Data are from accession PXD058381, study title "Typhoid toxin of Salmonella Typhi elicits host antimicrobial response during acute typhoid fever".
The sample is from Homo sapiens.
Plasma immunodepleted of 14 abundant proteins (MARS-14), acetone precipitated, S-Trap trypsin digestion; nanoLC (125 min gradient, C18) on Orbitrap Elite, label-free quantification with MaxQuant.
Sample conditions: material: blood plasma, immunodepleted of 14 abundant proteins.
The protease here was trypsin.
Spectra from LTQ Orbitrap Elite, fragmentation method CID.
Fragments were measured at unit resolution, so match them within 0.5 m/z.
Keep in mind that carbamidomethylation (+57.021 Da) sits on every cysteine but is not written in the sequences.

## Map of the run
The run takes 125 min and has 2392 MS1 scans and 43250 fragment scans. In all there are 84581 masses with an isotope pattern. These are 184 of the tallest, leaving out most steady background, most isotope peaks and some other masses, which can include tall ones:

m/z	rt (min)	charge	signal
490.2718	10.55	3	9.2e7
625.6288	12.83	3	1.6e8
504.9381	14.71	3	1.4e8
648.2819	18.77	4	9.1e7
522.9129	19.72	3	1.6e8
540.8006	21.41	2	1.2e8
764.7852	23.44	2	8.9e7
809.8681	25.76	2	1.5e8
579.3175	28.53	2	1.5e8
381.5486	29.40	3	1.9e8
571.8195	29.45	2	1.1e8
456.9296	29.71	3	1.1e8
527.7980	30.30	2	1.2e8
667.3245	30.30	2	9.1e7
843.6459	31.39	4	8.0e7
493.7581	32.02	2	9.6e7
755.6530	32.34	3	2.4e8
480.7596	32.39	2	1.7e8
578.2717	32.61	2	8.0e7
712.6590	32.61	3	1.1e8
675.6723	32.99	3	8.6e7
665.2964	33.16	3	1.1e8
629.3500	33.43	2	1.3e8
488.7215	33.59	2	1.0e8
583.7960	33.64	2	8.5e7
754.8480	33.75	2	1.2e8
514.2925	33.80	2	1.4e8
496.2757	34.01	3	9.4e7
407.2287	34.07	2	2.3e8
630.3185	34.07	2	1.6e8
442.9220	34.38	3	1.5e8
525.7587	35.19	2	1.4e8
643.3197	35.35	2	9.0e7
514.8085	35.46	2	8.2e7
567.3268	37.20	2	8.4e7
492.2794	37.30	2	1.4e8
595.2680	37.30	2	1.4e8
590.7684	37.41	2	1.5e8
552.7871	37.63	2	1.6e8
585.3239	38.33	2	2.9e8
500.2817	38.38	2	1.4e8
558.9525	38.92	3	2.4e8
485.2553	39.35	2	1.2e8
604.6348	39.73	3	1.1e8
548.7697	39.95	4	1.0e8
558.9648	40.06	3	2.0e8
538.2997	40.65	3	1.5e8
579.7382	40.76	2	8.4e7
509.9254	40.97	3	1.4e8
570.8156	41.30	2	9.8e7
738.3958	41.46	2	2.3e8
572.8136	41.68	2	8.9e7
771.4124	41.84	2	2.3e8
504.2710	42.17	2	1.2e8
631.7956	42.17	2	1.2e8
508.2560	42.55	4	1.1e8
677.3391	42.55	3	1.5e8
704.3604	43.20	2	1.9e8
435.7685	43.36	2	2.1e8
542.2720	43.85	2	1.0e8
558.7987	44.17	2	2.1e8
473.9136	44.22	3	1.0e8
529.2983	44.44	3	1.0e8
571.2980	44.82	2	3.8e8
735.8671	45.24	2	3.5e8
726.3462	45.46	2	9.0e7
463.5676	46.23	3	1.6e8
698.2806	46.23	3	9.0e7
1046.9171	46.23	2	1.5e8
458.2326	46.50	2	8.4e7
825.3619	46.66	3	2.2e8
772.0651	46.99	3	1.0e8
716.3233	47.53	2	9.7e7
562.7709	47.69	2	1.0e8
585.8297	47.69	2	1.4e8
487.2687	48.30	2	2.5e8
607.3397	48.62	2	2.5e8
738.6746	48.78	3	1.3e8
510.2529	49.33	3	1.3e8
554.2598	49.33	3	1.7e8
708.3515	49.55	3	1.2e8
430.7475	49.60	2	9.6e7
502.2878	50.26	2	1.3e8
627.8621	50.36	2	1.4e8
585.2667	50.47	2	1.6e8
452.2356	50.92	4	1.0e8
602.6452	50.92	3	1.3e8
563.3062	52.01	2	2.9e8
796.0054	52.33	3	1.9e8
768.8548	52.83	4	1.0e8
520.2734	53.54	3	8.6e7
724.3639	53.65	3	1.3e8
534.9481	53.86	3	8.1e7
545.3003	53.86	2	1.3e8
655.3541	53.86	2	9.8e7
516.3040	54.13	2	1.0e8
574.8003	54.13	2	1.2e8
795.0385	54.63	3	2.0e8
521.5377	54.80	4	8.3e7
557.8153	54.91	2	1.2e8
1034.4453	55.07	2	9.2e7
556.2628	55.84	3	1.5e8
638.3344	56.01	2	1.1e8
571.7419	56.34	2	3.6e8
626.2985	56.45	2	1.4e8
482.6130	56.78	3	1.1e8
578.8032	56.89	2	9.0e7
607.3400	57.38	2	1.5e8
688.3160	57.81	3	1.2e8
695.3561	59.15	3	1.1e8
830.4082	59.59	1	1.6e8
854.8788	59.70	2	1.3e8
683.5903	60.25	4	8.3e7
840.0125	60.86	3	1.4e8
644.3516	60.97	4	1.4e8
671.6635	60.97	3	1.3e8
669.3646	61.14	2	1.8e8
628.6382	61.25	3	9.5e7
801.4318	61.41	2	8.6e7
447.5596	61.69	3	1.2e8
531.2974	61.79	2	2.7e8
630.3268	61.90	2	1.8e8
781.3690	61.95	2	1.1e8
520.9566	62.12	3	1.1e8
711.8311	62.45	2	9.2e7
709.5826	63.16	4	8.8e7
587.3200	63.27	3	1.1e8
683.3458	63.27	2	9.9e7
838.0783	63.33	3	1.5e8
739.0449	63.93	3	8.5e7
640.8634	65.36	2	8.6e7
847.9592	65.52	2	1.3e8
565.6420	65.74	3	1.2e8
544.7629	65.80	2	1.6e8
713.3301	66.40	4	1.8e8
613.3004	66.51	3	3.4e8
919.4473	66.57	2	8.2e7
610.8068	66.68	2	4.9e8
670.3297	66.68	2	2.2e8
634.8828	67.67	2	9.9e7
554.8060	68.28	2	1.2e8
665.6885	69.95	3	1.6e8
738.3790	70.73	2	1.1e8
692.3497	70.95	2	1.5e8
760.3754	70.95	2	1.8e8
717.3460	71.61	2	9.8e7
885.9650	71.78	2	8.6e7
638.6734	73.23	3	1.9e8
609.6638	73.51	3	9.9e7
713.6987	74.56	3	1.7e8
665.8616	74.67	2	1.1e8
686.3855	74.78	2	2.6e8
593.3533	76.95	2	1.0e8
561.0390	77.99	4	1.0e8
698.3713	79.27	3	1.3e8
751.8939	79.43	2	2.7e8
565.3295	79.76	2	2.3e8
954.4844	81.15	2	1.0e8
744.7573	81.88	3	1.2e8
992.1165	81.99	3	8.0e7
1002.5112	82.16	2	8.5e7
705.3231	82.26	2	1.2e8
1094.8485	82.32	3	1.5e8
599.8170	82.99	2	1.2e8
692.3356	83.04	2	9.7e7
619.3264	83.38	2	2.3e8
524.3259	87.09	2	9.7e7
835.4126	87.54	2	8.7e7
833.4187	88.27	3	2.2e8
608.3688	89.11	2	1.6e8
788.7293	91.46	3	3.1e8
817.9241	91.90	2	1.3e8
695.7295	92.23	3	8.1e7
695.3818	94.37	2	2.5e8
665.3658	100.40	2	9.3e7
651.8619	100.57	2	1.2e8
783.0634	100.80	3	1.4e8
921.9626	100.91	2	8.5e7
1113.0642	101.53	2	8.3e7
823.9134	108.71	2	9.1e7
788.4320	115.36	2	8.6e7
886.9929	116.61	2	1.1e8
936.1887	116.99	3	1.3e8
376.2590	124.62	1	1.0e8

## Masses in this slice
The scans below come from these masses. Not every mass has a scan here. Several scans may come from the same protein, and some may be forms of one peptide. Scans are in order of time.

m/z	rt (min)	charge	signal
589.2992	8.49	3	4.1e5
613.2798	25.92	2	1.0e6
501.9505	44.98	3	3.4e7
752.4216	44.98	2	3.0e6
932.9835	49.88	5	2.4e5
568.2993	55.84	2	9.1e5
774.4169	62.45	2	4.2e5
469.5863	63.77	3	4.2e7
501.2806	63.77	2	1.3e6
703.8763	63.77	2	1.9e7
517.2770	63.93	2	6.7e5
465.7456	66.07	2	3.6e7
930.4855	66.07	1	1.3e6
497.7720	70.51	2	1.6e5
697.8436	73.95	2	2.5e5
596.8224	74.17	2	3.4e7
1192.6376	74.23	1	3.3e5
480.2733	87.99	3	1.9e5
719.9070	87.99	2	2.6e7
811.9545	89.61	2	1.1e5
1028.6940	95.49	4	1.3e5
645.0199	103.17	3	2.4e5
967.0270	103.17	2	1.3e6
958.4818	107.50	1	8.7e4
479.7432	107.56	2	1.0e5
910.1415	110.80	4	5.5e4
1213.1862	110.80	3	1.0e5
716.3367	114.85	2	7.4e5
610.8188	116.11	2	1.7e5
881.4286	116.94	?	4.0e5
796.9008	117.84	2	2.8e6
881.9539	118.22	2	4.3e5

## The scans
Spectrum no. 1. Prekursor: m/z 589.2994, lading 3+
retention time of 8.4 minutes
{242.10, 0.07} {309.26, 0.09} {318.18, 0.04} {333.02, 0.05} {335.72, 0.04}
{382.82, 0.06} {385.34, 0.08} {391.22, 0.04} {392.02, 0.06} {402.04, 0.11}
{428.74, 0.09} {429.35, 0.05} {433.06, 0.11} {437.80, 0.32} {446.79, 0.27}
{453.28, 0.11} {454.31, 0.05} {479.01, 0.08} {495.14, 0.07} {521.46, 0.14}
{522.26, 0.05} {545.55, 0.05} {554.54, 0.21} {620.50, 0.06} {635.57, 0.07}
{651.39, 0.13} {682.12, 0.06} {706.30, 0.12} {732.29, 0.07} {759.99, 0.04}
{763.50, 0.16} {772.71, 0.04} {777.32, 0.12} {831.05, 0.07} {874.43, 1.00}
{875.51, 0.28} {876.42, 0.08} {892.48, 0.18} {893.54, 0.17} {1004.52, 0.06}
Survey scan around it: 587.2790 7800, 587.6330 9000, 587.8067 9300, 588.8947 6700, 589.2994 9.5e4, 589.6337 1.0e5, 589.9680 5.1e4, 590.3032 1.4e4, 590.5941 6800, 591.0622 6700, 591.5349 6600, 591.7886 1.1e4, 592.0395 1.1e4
Assigned peaks: 242.10 -> b2 | 318.18 -> b6++ | 428.74 -> y8-H2O++ | 437.80 -> y8++ | 446.79 -> b9++ | 521.46 -> b15+++ | 554.54 -> b16+++ | 706.30 -> y6 | 763.50 -> b8 | 777.32 -> y7 | 831.05 -> b16++ | 874.43 -> y8 | 875.51 -> y8 iso1 | 892.48 -> b9
Proposed peptide: (fo)-GRPPKAGAEPASEREVS (doubtful, 35%)
Source protein: Isoform LMW of Kininogen-1 (KNG1, P01042-2) (or a close relative), if the peptide is right

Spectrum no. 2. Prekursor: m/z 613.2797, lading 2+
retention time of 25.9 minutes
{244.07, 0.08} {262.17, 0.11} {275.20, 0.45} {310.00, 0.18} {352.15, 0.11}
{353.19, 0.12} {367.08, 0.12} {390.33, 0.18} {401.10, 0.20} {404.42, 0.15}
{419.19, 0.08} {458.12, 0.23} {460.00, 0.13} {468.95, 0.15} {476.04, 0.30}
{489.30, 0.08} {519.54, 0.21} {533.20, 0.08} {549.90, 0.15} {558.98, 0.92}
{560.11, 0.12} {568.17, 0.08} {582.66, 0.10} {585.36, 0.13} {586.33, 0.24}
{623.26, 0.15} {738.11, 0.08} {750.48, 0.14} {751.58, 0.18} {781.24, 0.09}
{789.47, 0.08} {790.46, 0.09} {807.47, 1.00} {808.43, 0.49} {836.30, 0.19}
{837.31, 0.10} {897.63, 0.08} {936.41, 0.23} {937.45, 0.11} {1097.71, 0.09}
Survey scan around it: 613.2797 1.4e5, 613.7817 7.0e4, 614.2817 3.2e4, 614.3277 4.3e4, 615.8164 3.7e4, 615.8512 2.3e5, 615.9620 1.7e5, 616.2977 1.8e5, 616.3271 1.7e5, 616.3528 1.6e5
Assigned peaks: 262.17 -> a2 | 275.20 -> y2 | 390.33 -> y3 | 401.10 -> b3-H2O | 404.42 -> y7++ | 419.19 -> b3 | 458.12 -> b4-H2O | 468.95 -> y8++ | 476.04 -> b4 | 489.30 -> y4 | 519.54 -> y9++ | 585.36 -> y5-H2O | 586.33 -> y5-NH3 | 623.26 -> b5 | 750.48 -> y6 | 789.47 -> y7-H2O | 790.46 -> y7-NH3 | 807.47 -> y7 | 808.43 -> y7 iso1 | 836.30 -> b7 | 837.31 -> b7 iso1 | 936.41 -> y8 | 937.45 -> y8 iso1
Proposed peptide: (fo)-CTEGFNVDKK (fairly confident, 85%)
Source protein: Vitronectin (VTN, P04004)

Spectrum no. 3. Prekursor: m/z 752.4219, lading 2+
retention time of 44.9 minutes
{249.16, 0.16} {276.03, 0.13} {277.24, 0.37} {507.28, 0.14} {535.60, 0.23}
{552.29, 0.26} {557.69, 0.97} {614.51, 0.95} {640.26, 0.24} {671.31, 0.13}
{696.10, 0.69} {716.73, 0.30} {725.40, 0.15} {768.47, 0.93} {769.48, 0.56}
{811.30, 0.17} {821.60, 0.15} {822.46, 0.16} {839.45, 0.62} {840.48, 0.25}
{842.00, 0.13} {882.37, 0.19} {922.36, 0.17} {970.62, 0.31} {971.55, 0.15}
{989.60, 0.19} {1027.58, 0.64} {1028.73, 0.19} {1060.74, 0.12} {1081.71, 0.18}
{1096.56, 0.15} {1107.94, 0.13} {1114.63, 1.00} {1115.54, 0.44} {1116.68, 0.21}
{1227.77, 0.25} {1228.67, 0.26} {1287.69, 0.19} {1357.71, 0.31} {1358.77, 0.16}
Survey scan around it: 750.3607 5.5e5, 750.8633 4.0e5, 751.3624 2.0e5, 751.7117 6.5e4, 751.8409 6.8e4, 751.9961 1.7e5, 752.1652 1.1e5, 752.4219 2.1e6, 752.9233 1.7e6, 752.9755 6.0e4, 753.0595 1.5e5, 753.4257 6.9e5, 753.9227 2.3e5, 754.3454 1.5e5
Assigned peaks: 249.16 -> a2 | 277.24 -> b2 | 557.69 -> y11++ | 614.51 -> y12++ | 671.31 -> y6 | 696.10 -> y13++ | 768.47 -> y7 | 769.48 -> y7 iso1 | 821.60 -> y8-H2O | 822.46 -> y8-NH3 | 839.45 -> y8 | 840.48 -> y8 iso1 | 970.62 -> y9 | 989.60 -> b9 | 1027.58 -> y10 | 1028.73 -> y10 iso1 | 1096.56 -> y11-H2O | 1114.63 -> y11 | 1115.54 -> y11 iso1 | 1227.77 -> y12 | 1357.71 -> b13 | 1358.77 -> b13 iso1
Proposed peptide: IYISGMAPRPSLAK (confident, 99%)
Source protein: Vitronectin (VTN, P04004)

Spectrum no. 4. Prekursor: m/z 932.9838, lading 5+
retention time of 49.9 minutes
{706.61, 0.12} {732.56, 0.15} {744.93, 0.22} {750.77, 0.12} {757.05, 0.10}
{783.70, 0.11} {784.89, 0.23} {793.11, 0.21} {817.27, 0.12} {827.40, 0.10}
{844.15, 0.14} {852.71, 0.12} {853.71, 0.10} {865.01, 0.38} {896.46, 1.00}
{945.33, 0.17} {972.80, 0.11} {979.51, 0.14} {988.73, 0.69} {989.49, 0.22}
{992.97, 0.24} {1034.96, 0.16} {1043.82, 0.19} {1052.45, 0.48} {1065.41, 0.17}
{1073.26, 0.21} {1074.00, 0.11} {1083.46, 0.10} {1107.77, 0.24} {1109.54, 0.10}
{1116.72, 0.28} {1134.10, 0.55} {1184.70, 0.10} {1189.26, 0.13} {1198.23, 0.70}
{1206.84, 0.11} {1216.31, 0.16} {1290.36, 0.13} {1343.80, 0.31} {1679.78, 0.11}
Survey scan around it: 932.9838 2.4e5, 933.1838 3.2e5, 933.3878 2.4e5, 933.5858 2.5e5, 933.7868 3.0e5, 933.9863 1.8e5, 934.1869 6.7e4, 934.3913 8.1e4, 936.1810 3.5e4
Assigned peaks: 744.93 -> b18+++ | 784.89 -> y13++ | 865.01 -> y14++ | 896.46 -> b21+++ | 988.73 -> y16++ | 992.97 -> b16++ | 1052.45 -> y17++ | 1073.26 -> b17++ | 1116.72 -> b18++ | 1134.10 -> y18++ | 1198.23 -> b19++ | 1343.80 -> b21++
Proposed peptide: CTEGFNVDKKCQCDELCSYYQSCCTDYTAECKPQVTR (fairly confident, 90%)
Source protein: Vitronectin (VTN, P04004)

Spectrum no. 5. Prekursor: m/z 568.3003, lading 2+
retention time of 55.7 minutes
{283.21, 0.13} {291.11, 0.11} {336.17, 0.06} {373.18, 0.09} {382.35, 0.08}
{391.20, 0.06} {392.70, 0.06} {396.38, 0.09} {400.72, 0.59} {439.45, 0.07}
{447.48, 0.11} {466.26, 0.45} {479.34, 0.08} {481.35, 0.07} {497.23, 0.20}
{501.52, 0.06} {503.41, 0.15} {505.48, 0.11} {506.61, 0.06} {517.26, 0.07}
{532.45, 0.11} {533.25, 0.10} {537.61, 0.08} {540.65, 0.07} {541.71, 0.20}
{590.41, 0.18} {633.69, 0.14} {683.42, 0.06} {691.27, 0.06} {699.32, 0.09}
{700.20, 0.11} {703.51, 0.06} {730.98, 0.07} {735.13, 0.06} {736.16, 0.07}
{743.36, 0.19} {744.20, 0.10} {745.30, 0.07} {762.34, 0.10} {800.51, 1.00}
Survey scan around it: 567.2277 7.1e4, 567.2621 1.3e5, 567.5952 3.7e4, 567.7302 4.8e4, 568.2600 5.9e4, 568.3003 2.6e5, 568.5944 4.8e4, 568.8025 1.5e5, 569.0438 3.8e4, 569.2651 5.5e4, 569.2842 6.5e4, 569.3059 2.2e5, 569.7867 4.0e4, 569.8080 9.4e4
Assigned peaks: 336.17 -> b3 | 400.72 -> y7++ | 466.26 -> y8++ | 503.41 -> y4 | 590.41 -> y5 | 703.51 -> y6 | 800.51 -> y7
Proposed peptide: GFMPLSTQVR (confident, 99%)
Source protein: Heparin cofactor 2 (SERPIND1, P05546)

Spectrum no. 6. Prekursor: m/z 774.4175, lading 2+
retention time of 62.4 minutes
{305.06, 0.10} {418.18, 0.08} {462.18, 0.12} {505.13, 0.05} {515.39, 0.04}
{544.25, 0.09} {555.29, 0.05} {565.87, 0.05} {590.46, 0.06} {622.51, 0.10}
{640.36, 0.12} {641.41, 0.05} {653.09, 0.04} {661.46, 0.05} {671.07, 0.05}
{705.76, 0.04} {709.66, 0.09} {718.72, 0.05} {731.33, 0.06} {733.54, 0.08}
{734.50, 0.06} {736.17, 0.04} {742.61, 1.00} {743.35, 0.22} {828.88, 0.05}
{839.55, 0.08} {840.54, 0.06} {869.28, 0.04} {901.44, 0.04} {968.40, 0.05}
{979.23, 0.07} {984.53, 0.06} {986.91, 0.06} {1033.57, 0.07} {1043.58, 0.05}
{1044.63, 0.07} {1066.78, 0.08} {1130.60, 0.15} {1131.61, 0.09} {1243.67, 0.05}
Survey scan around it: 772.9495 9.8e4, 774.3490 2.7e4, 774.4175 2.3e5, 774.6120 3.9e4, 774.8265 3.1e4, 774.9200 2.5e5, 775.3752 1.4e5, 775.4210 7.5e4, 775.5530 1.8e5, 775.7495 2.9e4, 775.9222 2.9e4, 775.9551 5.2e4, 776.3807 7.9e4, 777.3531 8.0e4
Assigned peaks: 305.06 -> b2 | 505.13 -> b4 | 515.39 -> y5 | 544.25 -> b5-H2O | 622.51 -> y12++ | 709.66 -> b6 | 839.55 -> y8 | 968.40 -> y9-H2O | 1033.57 -> b9 | 1043.58 -> y10 | 1130.60 -> y11 or b10 | 1243.67 -> y12
Proposed peptide: (fo)-IYISGM(ox)APRPSLAK (fairly confident, 85%)
Source protein: Vitronectin (VTN, P04004)

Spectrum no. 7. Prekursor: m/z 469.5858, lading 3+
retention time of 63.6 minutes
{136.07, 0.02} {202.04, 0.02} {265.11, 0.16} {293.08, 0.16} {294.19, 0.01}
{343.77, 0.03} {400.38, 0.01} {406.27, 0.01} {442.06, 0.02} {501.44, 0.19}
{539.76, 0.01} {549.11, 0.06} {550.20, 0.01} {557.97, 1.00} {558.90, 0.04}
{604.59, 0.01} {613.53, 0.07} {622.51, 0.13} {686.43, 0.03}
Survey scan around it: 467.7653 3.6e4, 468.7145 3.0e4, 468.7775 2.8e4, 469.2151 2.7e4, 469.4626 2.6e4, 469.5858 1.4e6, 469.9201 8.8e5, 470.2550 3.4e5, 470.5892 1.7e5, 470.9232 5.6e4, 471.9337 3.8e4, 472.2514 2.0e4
Assigned peaks: 265.11 -> a2 | 293.08 -> b2 | 343.77 -> y5++ | 406.27 -> b3 | 501.44 -> y8++ | 557.97 -> y9++ | 613.53 -> y10-H2O++ | 622.51 -> y10++ | 686.43 -> y5
Proposed peptide: YEITTIHNLFR (confident, 99%)
Source protein: Heparin cofactor 2 (SERPIND1, P05546)

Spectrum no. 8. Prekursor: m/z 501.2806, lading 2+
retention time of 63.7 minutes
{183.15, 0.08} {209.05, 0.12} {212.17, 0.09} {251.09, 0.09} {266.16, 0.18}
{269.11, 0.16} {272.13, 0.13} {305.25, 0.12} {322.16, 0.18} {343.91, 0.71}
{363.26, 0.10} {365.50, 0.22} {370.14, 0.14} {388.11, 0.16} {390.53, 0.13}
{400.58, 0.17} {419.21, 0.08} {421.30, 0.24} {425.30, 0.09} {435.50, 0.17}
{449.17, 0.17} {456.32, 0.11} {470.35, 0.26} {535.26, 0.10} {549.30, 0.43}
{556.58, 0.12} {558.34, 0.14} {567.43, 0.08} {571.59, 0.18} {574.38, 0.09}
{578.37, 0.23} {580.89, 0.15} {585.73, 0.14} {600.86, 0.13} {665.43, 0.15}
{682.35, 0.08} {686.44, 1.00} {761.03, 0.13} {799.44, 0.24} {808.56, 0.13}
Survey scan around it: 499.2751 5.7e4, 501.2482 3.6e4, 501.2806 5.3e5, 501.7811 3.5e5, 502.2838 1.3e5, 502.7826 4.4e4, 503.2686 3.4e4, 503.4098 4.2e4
Assigned peaks: 322.16 -> y2 | 343.91 -> y5++ | 549.30 -> y4 | 567.43 -> b5 | 686.44 -> y5 | 799.44 -> y6
Proposed peptide: TTIHNLFR (confident, 99%)
Source protein: Heparin cofactor 2 (SERPIND1, P05546)

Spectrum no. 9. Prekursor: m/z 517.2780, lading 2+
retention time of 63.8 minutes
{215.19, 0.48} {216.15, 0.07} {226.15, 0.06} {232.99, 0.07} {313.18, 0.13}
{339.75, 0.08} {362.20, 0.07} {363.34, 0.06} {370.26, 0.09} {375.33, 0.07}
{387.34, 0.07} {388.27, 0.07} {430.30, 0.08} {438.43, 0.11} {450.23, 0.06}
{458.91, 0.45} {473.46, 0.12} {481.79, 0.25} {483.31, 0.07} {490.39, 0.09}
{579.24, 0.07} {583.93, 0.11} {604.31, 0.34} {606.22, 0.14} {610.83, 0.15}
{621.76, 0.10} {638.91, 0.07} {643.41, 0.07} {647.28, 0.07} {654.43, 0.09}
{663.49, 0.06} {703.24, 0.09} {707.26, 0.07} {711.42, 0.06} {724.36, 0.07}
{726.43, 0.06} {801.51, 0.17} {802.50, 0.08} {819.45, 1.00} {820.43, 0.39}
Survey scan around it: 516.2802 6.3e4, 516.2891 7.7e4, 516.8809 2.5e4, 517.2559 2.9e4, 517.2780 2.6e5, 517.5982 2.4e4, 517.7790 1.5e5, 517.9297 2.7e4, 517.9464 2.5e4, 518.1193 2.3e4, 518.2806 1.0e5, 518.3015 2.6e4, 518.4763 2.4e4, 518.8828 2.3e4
Assigned peaks: 215.19 -> y2 | 313.18 -> b3-H2O | 362.20 -> y3 | 430.30 -> b4 | 458.91 -> b8++ | 473.46 -> y4-NH3 | 490.39 -> y4 | 604.31 -> y5 | 654.43 -> b6-H2O | 703.24 -> y6 | 801.51 -> b7-H2O | 819.45 -> b7 | 820.43 -> b7 iso1
Proposed peptide: GSWVNKFPV (confident, 99%)
Source protein: Heparin cofactor 2 (SERPIND1, P05546)

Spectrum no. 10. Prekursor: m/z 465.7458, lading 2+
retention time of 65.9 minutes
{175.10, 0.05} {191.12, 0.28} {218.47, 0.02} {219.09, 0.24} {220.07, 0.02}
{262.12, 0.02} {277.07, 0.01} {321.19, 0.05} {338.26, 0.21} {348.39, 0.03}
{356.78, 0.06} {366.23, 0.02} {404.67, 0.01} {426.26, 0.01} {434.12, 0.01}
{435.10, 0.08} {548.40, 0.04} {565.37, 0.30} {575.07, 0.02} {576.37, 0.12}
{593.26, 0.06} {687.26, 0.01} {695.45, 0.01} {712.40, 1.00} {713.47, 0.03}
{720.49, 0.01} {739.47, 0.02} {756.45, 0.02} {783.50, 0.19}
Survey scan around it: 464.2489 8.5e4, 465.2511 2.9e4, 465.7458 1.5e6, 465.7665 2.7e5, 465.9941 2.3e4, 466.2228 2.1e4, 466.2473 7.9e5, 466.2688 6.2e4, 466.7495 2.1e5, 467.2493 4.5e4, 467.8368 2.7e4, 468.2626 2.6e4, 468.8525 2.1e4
Assigned peaks: 175.10 -> y1 | 191.12 -> a2 | 219.09 -> b2 | 321.19 -> y2-NH3 | 338.26 -> y2 or a3 | 356.78 -> y5++ | 366.23 -> b3 | 548.40 -> y4-NH3 | 565.37 -> y4 | 576.37 -> b5-NH3 | 593.26 -> b5 | 712.40 -> y5 | 713.47 -> y5 iso1 | 739.47 -> b6-NH3 | 756.45 -> b6 | 783.50 -> y6
Proposed peptide: FAFNLYR (confident, 99%)
Source protein: Heparin cofactor 2 (SERPIND1, P05546) (or a close relative)

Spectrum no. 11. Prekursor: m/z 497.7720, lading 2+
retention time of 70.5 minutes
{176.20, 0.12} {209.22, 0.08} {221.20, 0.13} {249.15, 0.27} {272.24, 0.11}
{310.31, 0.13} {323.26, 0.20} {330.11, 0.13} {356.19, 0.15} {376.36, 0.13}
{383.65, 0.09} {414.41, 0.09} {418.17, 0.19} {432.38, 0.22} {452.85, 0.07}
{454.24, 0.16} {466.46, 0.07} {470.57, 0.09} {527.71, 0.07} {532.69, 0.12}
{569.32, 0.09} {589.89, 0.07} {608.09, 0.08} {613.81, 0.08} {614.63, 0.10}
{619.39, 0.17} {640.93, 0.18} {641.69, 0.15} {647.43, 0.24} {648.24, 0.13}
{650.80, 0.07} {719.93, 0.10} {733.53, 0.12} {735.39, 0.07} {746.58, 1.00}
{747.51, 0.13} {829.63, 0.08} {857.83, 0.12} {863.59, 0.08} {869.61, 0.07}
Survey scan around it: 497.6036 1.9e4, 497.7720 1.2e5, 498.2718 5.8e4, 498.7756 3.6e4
Assigned peaks: 221.20 -> a2 | 249.15 -> b2 | 376.36 -> y3 | 619.39 -> b5 | 647.43 -> y5 | 648.24 -> y5 iso1 | 746.58 -> y6 | 747.51 -> y6 iso1 | 829.63 -> y7-H2O | 863.59 -> b7
Proposed peptide: FTVDRPFL (confident, 99%)
Source protein: Heparin cofactor 2 (SERPIND1, P05546)

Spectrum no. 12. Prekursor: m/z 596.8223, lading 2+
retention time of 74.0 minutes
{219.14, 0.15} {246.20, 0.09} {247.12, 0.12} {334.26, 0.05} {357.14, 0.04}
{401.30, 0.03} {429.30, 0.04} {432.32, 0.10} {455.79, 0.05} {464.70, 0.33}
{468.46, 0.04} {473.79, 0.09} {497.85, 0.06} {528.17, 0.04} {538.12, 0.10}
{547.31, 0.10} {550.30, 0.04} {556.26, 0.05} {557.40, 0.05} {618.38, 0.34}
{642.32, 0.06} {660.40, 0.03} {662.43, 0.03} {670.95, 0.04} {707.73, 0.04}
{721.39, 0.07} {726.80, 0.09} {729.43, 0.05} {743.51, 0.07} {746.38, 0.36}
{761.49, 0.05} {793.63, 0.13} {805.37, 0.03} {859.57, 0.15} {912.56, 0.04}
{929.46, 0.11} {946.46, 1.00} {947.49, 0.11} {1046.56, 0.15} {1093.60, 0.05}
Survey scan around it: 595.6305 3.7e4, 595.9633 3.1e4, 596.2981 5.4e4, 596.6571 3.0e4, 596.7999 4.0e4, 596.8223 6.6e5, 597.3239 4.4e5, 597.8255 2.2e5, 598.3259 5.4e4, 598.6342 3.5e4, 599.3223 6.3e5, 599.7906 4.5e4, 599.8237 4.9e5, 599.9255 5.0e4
Assigned peaks: 219.14 -> a2 | 246.20 -> y2 | 247.12 -> b2 | 334.26 -> b3 | 429.30 -> b4-H2O | 432.32 -> y4 | 464.70 -> y8-H2O++ | 473.79 -> y8++ | 547.31 -> y9++ or a5 | 618.38 -> y5 | 729.43 -> y6-NH3 | 743.51 -> b6-H2O | 746.38 -> y6 | 761.49 -> b6 | 859.57 -> y7 | 929.46 -> b8-H2O or y8-NH3 | 946.46 -> y8 | 947.49 -> b8 | 1046.56 -> b9 | 1093.60 -> y9
Proposed peptide: VFSLQWGEVK (confident, 99%)
Source protein: Complement factor I (CFI, P05156)

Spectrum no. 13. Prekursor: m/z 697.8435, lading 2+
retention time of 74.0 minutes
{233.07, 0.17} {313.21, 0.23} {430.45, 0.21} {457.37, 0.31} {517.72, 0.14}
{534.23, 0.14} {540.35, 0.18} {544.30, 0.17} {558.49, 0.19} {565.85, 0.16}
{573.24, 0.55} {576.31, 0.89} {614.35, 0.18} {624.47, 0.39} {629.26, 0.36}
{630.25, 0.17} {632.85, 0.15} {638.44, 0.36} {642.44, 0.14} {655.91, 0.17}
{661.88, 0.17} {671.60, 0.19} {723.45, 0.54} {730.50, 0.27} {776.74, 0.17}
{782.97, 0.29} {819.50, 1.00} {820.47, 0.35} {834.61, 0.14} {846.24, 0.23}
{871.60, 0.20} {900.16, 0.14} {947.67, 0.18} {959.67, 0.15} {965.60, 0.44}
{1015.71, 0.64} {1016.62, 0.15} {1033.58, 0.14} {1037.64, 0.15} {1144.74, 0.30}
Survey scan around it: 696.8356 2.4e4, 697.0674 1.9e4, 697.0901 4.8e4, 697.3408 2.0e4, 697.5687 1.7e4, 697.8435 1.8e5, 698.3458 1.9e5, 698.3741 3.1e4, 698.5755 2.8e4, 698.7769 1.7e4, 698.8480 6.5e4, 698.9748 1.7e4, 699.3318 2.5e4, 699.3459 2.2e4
Against scan 9, the neutral mass is about 361.13 Da heavier. Shared peaks include scan 9's b4 and b7. Shifted by that mass: scan 9's y2 to 576.31 (y5 here), y3 to 723.45 (y6 here), y5 to 965.60 (y8 here).
Assigned peaks: 313.21 -> b3-H2O | 430.45 -> b4 | 544.30 -> b5 | 558.49 -> y5-H2O | 573.24 -> b10++ | 576.31 -> y5 | 638.44 -> b11++ | 723.45 -> y6 | 819.50 -> b7 | 820.47 -> b7 iso1 | 834.61 -> y7-NH3 | 965.60 -> y8 | 1015.71 -> b9 | 1016.62 -> b9 iso1 | 1144.74 -> b10
Proposed peptide: GSWVNKFPVEMT (confident, 99%)
Source protein: Heparin cofactor 2 (SERPIND1, P05546)

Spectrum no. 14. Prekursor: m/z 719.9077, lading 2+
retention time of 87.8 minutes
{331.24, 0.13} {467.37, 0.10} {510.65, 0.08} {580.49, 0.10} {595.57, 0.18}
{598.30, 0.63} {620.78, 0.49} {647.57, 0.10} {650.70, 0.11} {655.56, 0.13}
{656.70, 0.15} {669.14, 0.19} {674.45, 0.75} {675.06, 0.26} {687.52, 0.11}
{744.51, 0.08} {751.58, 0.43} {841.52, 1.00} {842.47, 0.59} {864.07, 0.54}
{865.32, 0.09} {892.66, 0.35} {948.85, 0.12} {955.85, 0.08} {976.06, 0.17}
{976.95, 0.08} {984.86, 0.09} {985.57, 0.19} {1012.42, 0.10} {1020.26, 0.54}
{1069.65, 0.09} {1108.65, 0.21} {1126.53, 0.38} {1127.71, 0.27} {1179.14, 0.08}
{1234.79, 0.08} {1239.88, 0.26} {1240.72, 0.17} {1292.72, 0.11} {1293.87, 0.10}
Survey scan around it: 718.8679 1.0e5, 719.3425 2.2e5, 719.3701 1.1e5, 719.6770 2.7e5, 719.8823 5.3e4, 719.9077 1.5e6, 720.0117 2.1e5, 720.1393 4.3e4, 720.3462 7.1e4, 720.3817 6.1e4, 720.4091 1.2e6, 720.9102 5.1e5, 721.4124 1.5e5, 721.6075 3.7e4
Assigned peaks: 331.24 -> y3 | 467.37 -> b5-H2O | 598.30 -> b6 | 620.78 -> y11++ | 744.51 -> y6 | 841.52 -> y7 | 842.47 -> y7 iso1 | 1069.65 -> y9 | 1108.65 -> b10 | 1126.53 -> y10 | 1127.71 -> y10 iso1 | 1292.72 -> b12 | 1293.87 -> b12 iso1
Proposed peptide: AQLGDLPWQVAIK (confident, 99%)
Source protein: Complement factor I (CFI, P05156)

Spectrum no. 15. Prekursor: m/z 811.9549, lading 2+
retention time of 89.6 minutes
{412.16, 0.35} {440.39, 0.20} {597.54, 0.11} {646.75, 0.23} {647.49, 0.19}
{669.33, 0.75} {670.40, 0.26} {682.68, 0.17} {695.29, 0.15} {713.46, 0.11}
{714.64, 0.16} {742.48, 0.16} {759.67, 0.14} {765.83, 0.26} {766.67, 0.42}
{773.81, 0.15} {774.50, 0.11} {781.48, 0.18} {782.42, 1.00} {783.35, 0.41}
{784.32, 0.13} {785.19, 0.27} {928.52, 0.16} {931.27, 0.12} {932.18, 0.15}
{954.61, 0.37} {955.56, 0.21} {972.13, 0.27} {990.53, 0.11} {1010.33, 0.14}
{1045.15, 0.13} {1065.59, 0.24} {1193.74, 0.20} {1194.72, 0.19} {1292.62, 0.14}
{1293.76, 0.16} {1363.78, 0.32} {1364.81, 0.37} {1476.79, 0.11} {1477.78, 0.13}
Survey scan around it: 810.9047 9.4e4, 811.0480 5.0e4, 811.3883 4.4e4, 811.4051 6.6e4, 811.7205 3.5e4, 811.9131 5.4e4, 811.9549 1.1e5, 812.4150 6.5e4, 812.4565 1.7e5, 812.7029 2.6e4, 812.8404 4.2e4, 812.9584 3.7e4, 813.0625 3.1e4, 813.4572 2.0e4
Assigned peaks: 440.39 -> b8++ | 597.54 -> b10++ | 669.33 -> b6 | 670.40 -> b6 iso1 | 782.42 -> b7 | 783.35 -> b7 iso1 | 954.61 -> y8 | 955.56 -> y8 iso1 | 1065.59 -> b9 | 1193.74 -> b10 | 1194.72 -> b10 iso1 | 1292.62 -> b11 | 1363.78 -> b12 | 1476.79 -> b13 | 1477.78 -> b13 iso1
Proposed peptide: (fo)-RAQLGDLPWQVAIK (tentative, 40%)
Source protein: Complement factor I (CFI, P05156), if the peptide is right

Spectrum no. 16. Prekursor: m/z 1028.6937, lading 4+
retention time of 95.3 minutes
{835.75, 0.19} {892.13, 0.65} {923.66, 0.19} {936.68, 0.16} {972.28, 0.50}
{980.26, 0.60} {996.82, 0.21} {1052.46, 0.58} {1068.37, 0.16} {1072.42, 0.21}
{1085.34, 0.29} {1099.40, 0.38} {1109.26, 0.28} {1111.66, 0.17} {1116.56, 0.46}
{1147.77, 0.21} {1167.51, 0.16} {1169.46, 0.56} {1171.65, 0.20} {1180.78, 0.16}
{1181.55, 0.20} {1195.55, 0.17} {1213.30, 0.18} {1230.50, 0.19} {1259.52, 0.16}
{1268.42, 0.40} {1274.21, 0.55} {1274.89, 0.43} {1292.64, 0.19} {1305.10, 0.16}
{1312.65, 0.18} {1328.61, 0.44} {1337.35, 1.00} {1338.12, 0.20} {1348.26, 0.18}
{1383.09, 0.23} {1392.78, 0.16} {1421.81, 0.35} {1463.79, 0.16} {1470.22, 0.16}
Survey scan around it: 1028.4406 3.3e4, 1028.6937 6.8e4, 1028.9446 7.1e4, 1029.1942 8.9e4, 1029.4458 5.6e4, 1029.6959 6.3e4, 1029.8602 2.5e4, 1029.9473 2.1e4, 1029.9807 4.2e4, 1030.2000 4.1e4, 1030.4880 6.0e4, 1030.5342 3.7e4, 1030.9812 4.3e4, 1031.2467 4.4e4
Assigned peaks: 892.13 -> y23+++ | 972.28 -> y17++ | 980.26 -> y25+++ | 1052.46 -> y18++ | 1085.34 -> b16++ | 1116.56 -> y19++ | 1195.55 -> y9-NH3 | 1274.21 -> y31+++ | 1292.64 -> b9-H2O | 1312.65 -> b21-H2O++ | 1337.35 -> y23++
Proposed peptide: QYWEYQFQHQPSQEECEGSSLSAVFEHFAMM(ox)QR picked at isotope +1 (leaning, 70%) / QYWEYQFQHQPSQEECEGSSLSAVFEHFAMM(ox)Q(deam)R (doubtful, 5%)
Source protein: Vitronectin (VTN, P04004), if the peptide is right

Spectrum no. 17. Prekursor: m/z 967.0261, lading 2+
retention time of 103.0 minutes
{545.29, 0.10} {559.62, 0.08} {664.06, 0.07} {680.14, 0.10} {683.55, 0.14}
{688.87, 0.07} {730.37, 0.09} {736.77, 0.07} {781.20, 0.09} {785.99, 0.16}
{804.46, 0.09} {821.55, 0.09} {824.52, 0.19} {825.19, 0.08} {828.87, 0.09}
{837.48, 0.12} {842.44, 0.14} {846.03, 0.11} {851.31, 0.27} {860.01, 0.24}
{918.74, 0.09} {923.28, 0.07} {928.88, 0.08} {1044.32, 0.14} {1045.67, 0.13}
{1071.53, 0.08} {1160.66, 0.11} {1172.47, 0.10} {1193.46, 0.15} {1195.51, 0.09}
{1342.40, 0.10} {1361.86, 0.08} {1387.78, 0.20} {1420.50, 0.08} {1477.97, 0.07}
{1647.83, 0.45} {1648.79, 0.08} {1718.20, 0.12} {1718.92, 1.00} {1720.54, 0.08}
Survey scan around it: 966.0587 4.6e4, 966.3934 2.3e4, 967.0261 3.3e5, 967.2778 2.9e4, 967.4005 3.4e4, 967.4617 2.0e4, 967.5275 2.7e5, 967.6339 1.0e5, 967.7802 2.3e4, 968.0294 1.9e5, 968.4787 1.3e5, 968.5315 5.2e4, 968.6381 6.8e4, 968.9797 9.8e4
Assigned peaks: 683.55 -> b6 | 824.52 -> b14++ | 860.01 -> b15++ | 1045.67 -> b9 | 1160.66 -> b10 | 1387.78 -> b12 | 1477.97 -> y13 | 1647.83 -> b14 | 1648.79 -> b14 iso1 | 1718.92 -> b15
Proposed peptide: VLKDQVNTFDNIFIAPV (confident, 99%)
Source protein: Heparin cofactor 2 (SERPIND1, P05546)

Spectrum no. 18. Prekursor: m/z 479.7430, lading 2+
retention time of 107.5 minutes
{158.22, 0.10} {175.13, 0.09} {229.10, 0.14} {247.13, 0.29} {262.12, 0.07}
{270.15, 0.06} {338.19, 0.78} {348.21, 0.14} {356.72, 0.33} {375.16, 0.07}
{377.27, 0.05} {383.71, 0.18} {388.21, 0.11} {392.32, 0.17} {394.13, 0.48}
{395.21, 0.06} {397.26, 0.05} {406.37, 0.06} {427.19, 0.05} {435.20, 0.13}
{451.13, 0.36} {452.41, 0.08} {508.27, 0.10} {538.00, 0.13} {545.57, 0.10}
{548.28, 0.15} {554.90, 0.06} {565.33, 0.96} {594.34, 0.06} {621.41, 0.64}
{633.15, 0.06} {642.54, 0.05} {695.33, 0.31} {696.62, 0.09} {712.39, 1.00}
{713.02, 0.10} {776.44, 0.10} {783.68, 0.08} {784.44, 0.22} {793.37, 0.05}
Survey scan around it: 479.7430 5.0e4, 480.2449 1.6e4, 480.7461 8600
Relative to scan 10, the neutral mass is about 27.99 Da heavier. Shared peaks include that scan's y1, y4, y5 and y5++. Moved by the same mass: scan 10's b2 to 247.13, b3 to 394.13, b5 to 621.41, b6 to 784.44.
Assigned peaks: 175.13 -> y1 | 229.10 -> b2-H2O | 247.13 -> b2 | 338.19 -> y2 | 356.72 -> y5++ | 392.32 -> y6++ | 394.13 -> b3 | 395.21 -> b3 iso1 | 451.13 -> y3 | 508.27 -> b4 | 548.28 -> y4-NH3 | 565.33 -> y4 | 621.41 -> b5 | 695.33 -> y5-NH3 | 712.39 -> y5 | 784.44 -> b6
Proposed peptide: (fo)-FAFNLYR (fairly confident, 90%)
Source protein: Heparin cofactor 2 (SERPIND1, P05546) (or a close relative)

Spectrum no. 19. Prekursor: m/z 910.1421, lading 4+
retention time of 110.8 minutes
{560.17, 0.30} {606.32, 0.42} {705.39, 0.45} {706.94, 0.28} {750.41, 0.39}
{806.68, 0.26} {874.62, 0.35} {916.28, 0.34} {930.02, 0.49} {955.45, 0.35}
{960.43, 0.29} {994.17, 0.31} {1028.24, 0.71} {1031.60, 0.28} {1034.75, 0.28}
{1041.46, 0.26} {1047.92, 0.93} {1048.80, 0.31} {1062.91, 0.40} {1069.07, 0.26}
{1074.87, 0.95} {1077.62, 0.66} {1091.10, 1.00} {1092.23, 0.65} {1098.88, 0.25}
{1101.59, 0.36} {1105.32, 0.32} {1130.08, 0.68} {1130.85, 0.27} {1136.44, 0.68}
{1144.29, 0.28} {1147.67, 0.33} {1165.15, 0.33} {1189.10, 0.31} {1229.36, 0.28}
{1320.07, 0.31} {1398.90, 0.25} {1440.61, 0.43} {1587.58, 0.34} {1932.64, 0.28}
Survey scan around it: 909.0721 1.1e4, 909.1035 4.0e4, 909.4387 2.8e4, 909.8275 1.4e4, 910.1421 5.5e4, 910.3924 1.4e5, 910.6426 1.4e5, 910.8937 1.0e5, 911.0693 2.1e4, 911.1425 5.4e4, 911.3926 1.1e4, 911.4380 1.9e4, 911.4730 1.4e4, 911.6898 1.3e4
Assigned peaks: 560.17 -> y5-NH3 | 705.39 -> y6 | 930.02 -> y16++ | 994.17 -> y17++ | 1047.92 -> b18++ | 1062.91 -> y27+++ | 1091.10 -> b19++ | 1229.36 -> y10 | 1320.07 -> b23++
Proposed peptide: TMGYQDFADVVCYTQKADSPMDDFFQCVNGK (fairly confident, 90%)
Source protein: Complement factor I (CFI, P05156)

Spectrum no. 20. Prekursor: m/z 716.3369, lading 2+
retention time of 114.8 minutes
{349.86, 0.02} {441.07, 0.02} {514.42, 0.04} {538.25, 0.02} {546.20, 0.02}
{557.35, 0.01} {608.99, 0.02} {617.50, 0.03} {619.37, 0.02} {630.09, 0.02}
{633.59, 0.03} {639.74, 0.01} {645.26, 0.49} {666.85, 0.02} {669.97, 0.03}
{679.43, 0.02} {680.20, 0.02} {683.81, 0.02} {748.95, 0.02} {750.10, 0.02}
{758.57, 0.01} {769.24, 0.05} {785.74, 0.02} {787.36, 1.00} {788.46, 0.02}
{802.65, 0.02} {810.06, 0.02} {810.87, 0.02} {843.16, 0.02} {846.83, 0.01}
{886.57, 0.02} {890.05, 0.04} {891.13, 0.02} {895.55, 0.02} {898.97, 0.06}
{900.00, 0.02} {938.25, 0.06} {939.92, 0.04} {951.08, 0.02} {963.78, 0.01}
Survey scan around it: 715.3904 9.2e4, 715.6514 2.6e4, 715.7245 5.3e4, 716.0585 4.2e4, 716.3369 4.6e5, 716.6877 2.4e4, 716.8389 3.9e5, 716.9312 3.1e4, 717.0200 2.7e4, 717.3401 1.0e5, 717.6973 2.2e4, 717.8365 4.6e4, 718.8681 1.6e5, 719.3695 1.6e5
Assigned peaks: 645.26 -> b5 | 769.24 -> y7-H2O | 787.36 -> y7 | 788.46 -> y7 iso1
Proposed peptide: MDWLVPATCEPI (doubtful, 30%)
Source protein: Vitronectin (VTN, P04004), if the peptide is right

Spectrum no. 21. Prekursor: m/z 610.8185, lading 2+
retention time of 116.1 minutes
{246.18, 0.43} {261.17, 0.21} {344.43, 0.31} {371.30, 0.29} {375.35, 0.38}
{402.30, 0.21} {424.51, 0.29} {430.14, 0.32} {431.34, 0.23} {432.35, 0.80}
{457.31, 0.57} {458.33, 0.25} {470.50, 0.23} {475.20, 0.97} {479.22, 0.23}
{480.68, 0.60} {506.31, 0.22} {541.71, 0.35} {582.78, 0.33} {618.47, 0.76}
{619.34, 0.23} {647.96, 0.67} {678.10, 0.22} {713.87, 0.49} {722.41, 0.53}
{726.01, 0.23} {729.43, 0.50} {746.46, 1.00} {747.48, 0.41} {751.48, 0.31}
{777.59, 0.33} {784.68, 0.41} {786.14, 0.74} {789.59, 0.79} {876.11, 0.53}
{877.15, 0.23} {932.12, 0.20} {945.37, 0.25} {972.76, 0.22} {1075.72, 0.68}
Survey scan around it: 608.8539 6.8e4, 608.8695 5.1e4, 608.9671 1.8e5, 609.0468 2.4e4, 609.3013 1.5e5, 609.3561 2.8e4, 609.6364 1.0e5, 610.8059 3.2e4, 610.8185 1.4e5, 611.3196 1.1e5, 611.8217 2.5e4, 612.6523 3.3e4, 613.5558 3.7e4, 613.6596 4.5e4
Against scan 12, this peptide measures about 27.99 Da heavier. Recurring here: scan 12's y2, y4, y5 and y6. Shifted by that mass: scan 12's b6 to 789.59.
Assigned peaks: 246.18 -> y2 | 375.35 -> y3 | 432.35 -> y4 | 457.31 -> b4-H2O | 475.20 -> b4 | 618.47 -> y5 | 619.34 -> y5 iso1 | 746.46 -> y6 | 747.48 -> y6 iso1 | 789.59 -> b6
Proposed peptide: (fo)-VFSLQWGEVK (fairly confident, 90%)
Source protein: Complement factor I (CFI, P05156)

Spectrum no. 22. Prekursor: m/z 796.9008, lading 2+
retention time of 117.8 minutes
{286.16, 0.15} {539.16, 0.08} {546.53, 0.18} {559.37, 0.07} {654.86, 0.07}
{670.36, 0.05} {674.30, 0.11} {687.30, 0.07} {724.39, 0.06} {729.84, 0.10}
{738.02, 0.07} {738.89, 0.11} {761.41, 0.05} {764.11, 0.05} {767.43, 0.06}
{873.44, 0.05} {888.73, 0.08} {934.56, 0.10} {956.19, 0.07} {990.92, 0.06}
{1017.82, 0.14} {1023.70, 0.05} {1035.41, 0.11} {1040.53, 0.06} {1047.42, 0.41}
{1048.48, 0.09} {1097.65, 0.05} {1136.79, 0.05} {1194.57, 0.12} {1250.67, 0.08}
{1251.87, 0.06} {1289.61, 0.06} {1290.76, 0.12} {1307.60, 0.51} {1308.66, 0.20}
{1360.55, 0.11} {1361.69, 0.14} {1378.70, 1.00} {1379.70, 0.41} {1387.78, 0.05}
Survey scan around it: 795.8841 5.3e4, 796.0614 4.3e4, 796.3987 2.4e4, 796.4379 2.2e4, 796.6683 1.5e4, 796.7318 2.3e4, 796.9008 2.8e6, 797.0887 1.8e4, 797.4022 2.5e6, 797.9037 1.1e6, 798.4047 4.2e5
Against scan 17, this peptide measures about 340.25 Da lighter. Moved by the same mass: that scan's b12 to 1047.42 (b9 here), b14 to 1307.60 (b11 here), b15 to 1378.70 (b12 here).
Assigned peaks: 286.16 -> y3 | 546.53 -> y5 | 687.30 -> b6-H2O | 888.73 -> y8 | 934.56 -> b8 | 1035.41 -> y9 | 1047.42 -> b9 | 1048.48 -> b9 iso1 | 1136.79 -> y10 | 1194.57 -> b10 | 1250.67 -> y11 | 1251.87 -> y11 iso1 | 1289.61 -> b11-H2O | 1290.76 -> b11-NH3 | 1307.60 -> b11 | 1308.66 -> b11 iso1 | 1360.55 -> b12-H2O | 1361.69 -> b12-NH3 | 1378.70 -> b12 | 1379.70 -> b12 iso1
Proposed peptide: DQVNTFDNIFIAPV (confident, 99%)
Source protein: Heparin cofactor 2 (SERPIND1, P05546)

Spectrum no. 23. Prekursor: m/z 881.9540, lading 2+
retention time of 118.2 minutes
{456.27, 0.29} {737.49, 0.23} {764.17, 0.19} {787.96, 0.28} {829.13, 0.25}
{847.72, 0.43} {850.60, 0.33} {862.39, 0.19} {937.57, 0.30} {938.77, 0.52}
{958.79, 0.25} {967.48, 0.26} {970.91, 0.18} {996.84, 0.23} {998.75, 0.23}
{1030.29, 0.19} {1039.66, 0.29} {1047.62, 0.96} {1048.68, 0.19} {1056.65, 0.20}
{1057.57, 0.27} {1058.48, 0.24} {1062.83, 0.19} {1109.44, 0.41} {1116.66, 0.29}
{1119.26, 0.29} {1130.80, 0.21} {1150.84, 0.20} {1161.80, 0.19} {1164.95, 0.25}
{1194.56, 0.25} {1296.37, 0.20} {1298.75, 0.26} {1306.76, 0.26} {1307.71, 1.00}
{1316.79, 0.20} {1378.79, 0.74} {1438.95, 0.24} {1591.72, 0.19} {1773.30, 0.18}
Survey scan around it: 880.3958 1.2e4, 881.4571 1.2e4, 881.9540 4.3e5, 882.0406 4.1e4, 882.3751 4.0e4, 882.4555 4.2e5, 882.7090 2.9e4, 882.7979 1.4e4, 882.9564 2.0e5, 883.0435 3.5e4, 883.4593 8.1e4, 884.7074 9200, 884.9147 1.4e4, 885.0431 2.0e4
Relative to scan 22, the neutral mass is about 170.11 Da heavier. Shared peaks include scan 22's b9, b10, b11 and b12. Shifted by that mass: that scan's y3 to 456.27 (y5 here), y10 to 1306.76 (y12 here).
Assigned peaks: 456.27 -> y5 | 1047.62 -> b9 | 1048.68 -> b9 iso1 | 1194.56 -> b10 | 1306.76 -> y12 | 1307.71 -> b11 | 1378.79 -> b12
Proposed peptide: DQVNTFDNIFIAPVGI (fairly confident, 90%)
Source protein: Heparin cofactor 2 (SERPIND1, P05546)

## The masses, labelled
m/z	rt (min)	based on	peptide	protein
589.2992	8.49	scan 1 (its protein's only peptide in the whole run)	(fo)-GRPPKAGAEPASEREVS (only a guess)	KNG1 (or a close relative), if the peptide is right (rests on one peptide)
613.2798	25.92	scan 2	(fo)-CTEGFNVDKK	VTN
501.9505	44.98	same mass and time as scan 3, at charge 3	IYISGMAPRPSLAK	VTN
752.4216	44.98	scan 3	IYISGMAPRPSLAK	VTN
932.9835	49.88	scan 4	CTEGFNVDKKCQCDELCSYYQSCCTDYTAECKPQVTR	VTN
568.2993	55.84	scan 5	GFMPLSTQVR	SERPIND1
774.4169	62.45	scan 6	(fo)-IYISGM(ox)APRPSLAK	VTN
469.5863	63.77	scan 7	YEITTIHNLFR	SERPIND1
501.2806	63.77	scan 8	TTIHNLFR	SERPIND1
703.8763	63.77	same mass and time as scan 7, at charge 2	YEITTIHNLFR	SERPIND1
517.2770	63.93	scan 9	GSWVNKFPV	SERPIND1
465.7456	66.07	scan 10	FAFNLYR	SERPIND1 (or a close relative)
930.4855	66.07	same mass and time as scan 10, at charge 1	FAFNLYR	SERPIND1 (or a close relative)
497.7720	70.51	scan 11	FTVDRPFL	SERPIND1
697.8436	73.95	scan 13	GSWVNKFPVEMT	SERPIND1
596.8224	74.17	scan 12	VFSLQWGEVK	CFI
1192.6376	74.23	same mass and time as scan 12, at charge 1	VFSLQWGEVK	CFI
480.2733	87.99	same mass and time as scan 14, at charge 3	AQLGDLPWQVAIK	CFI
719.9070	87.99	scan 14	AQLGDLPWQVAIK	CFI
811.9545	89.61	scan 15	(fo)-RAQLGDLPWQVAIK (only a guess)	CFI, if the peptide is right
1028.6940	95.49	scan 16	QYWEYQFQHQPSQEECEGSSLSAVFEHFAMM(ox)QR picked at isotope +1 (uncertain)	VTN, if the peptide is right
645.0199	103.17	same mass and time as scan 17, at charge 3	VLKDQVNTFDNIFIAPV	SERPIND1
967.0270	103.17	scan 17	VLKDQVNTFDNIFIAPV	SERPIND1
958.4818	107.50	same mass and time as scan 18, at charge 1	(fo)-FAFNLYR	SERPIND1 (or a close relative)
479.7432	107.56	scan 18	(fo)-FAFNLYR	SERPIND1 (or a close relative)
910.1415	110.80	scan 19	TMGYQDFADVVCYTQKADSPMDDFFQCVNGK	CFI
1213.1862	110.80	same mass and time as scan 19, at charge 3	TMGYQDFADVVCYTQKADSPMDDFFQCVNGK	CFI
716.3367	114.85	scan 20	MDWLVPATCEPI (only a guess)	VTN, if the peptide is right
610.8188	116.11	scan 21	(fo)-VFSLQWGEVK	CFI
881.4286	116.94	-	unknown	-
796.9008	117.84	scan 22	DQVNTFDNIFIAPV	SERPIND1
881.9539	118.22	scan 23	DQVNTFDNIFIAPVGI	SERPIND1

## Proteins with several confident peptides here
- Scans 2, 3, 4 and 6: 3 peptides of Vitronectin (VTN, P04004). These scans cover residues 28-64 and 354-367 of its 478 residues. Scans 16 and 20 may belong here too.
- Scans 5, 7, 8, 9, 10, 11, 13, 17, 18, 22 and 23: 10 peptides of Heparin cofactor 2 (SERPIND1, P05546). These scans cover residues 133-158, 193-203, 297-308 and 459-476 of its 499 residues. 1 of the peptides could also come from a close relative.
- Scans 12, 14, 19 and 21: 3 peptides of Complement factor I (CFI, P05156). These scans cover residues 203-233, 346-358 and 481-490 of its 583 residues. Scan 15 may belong here too.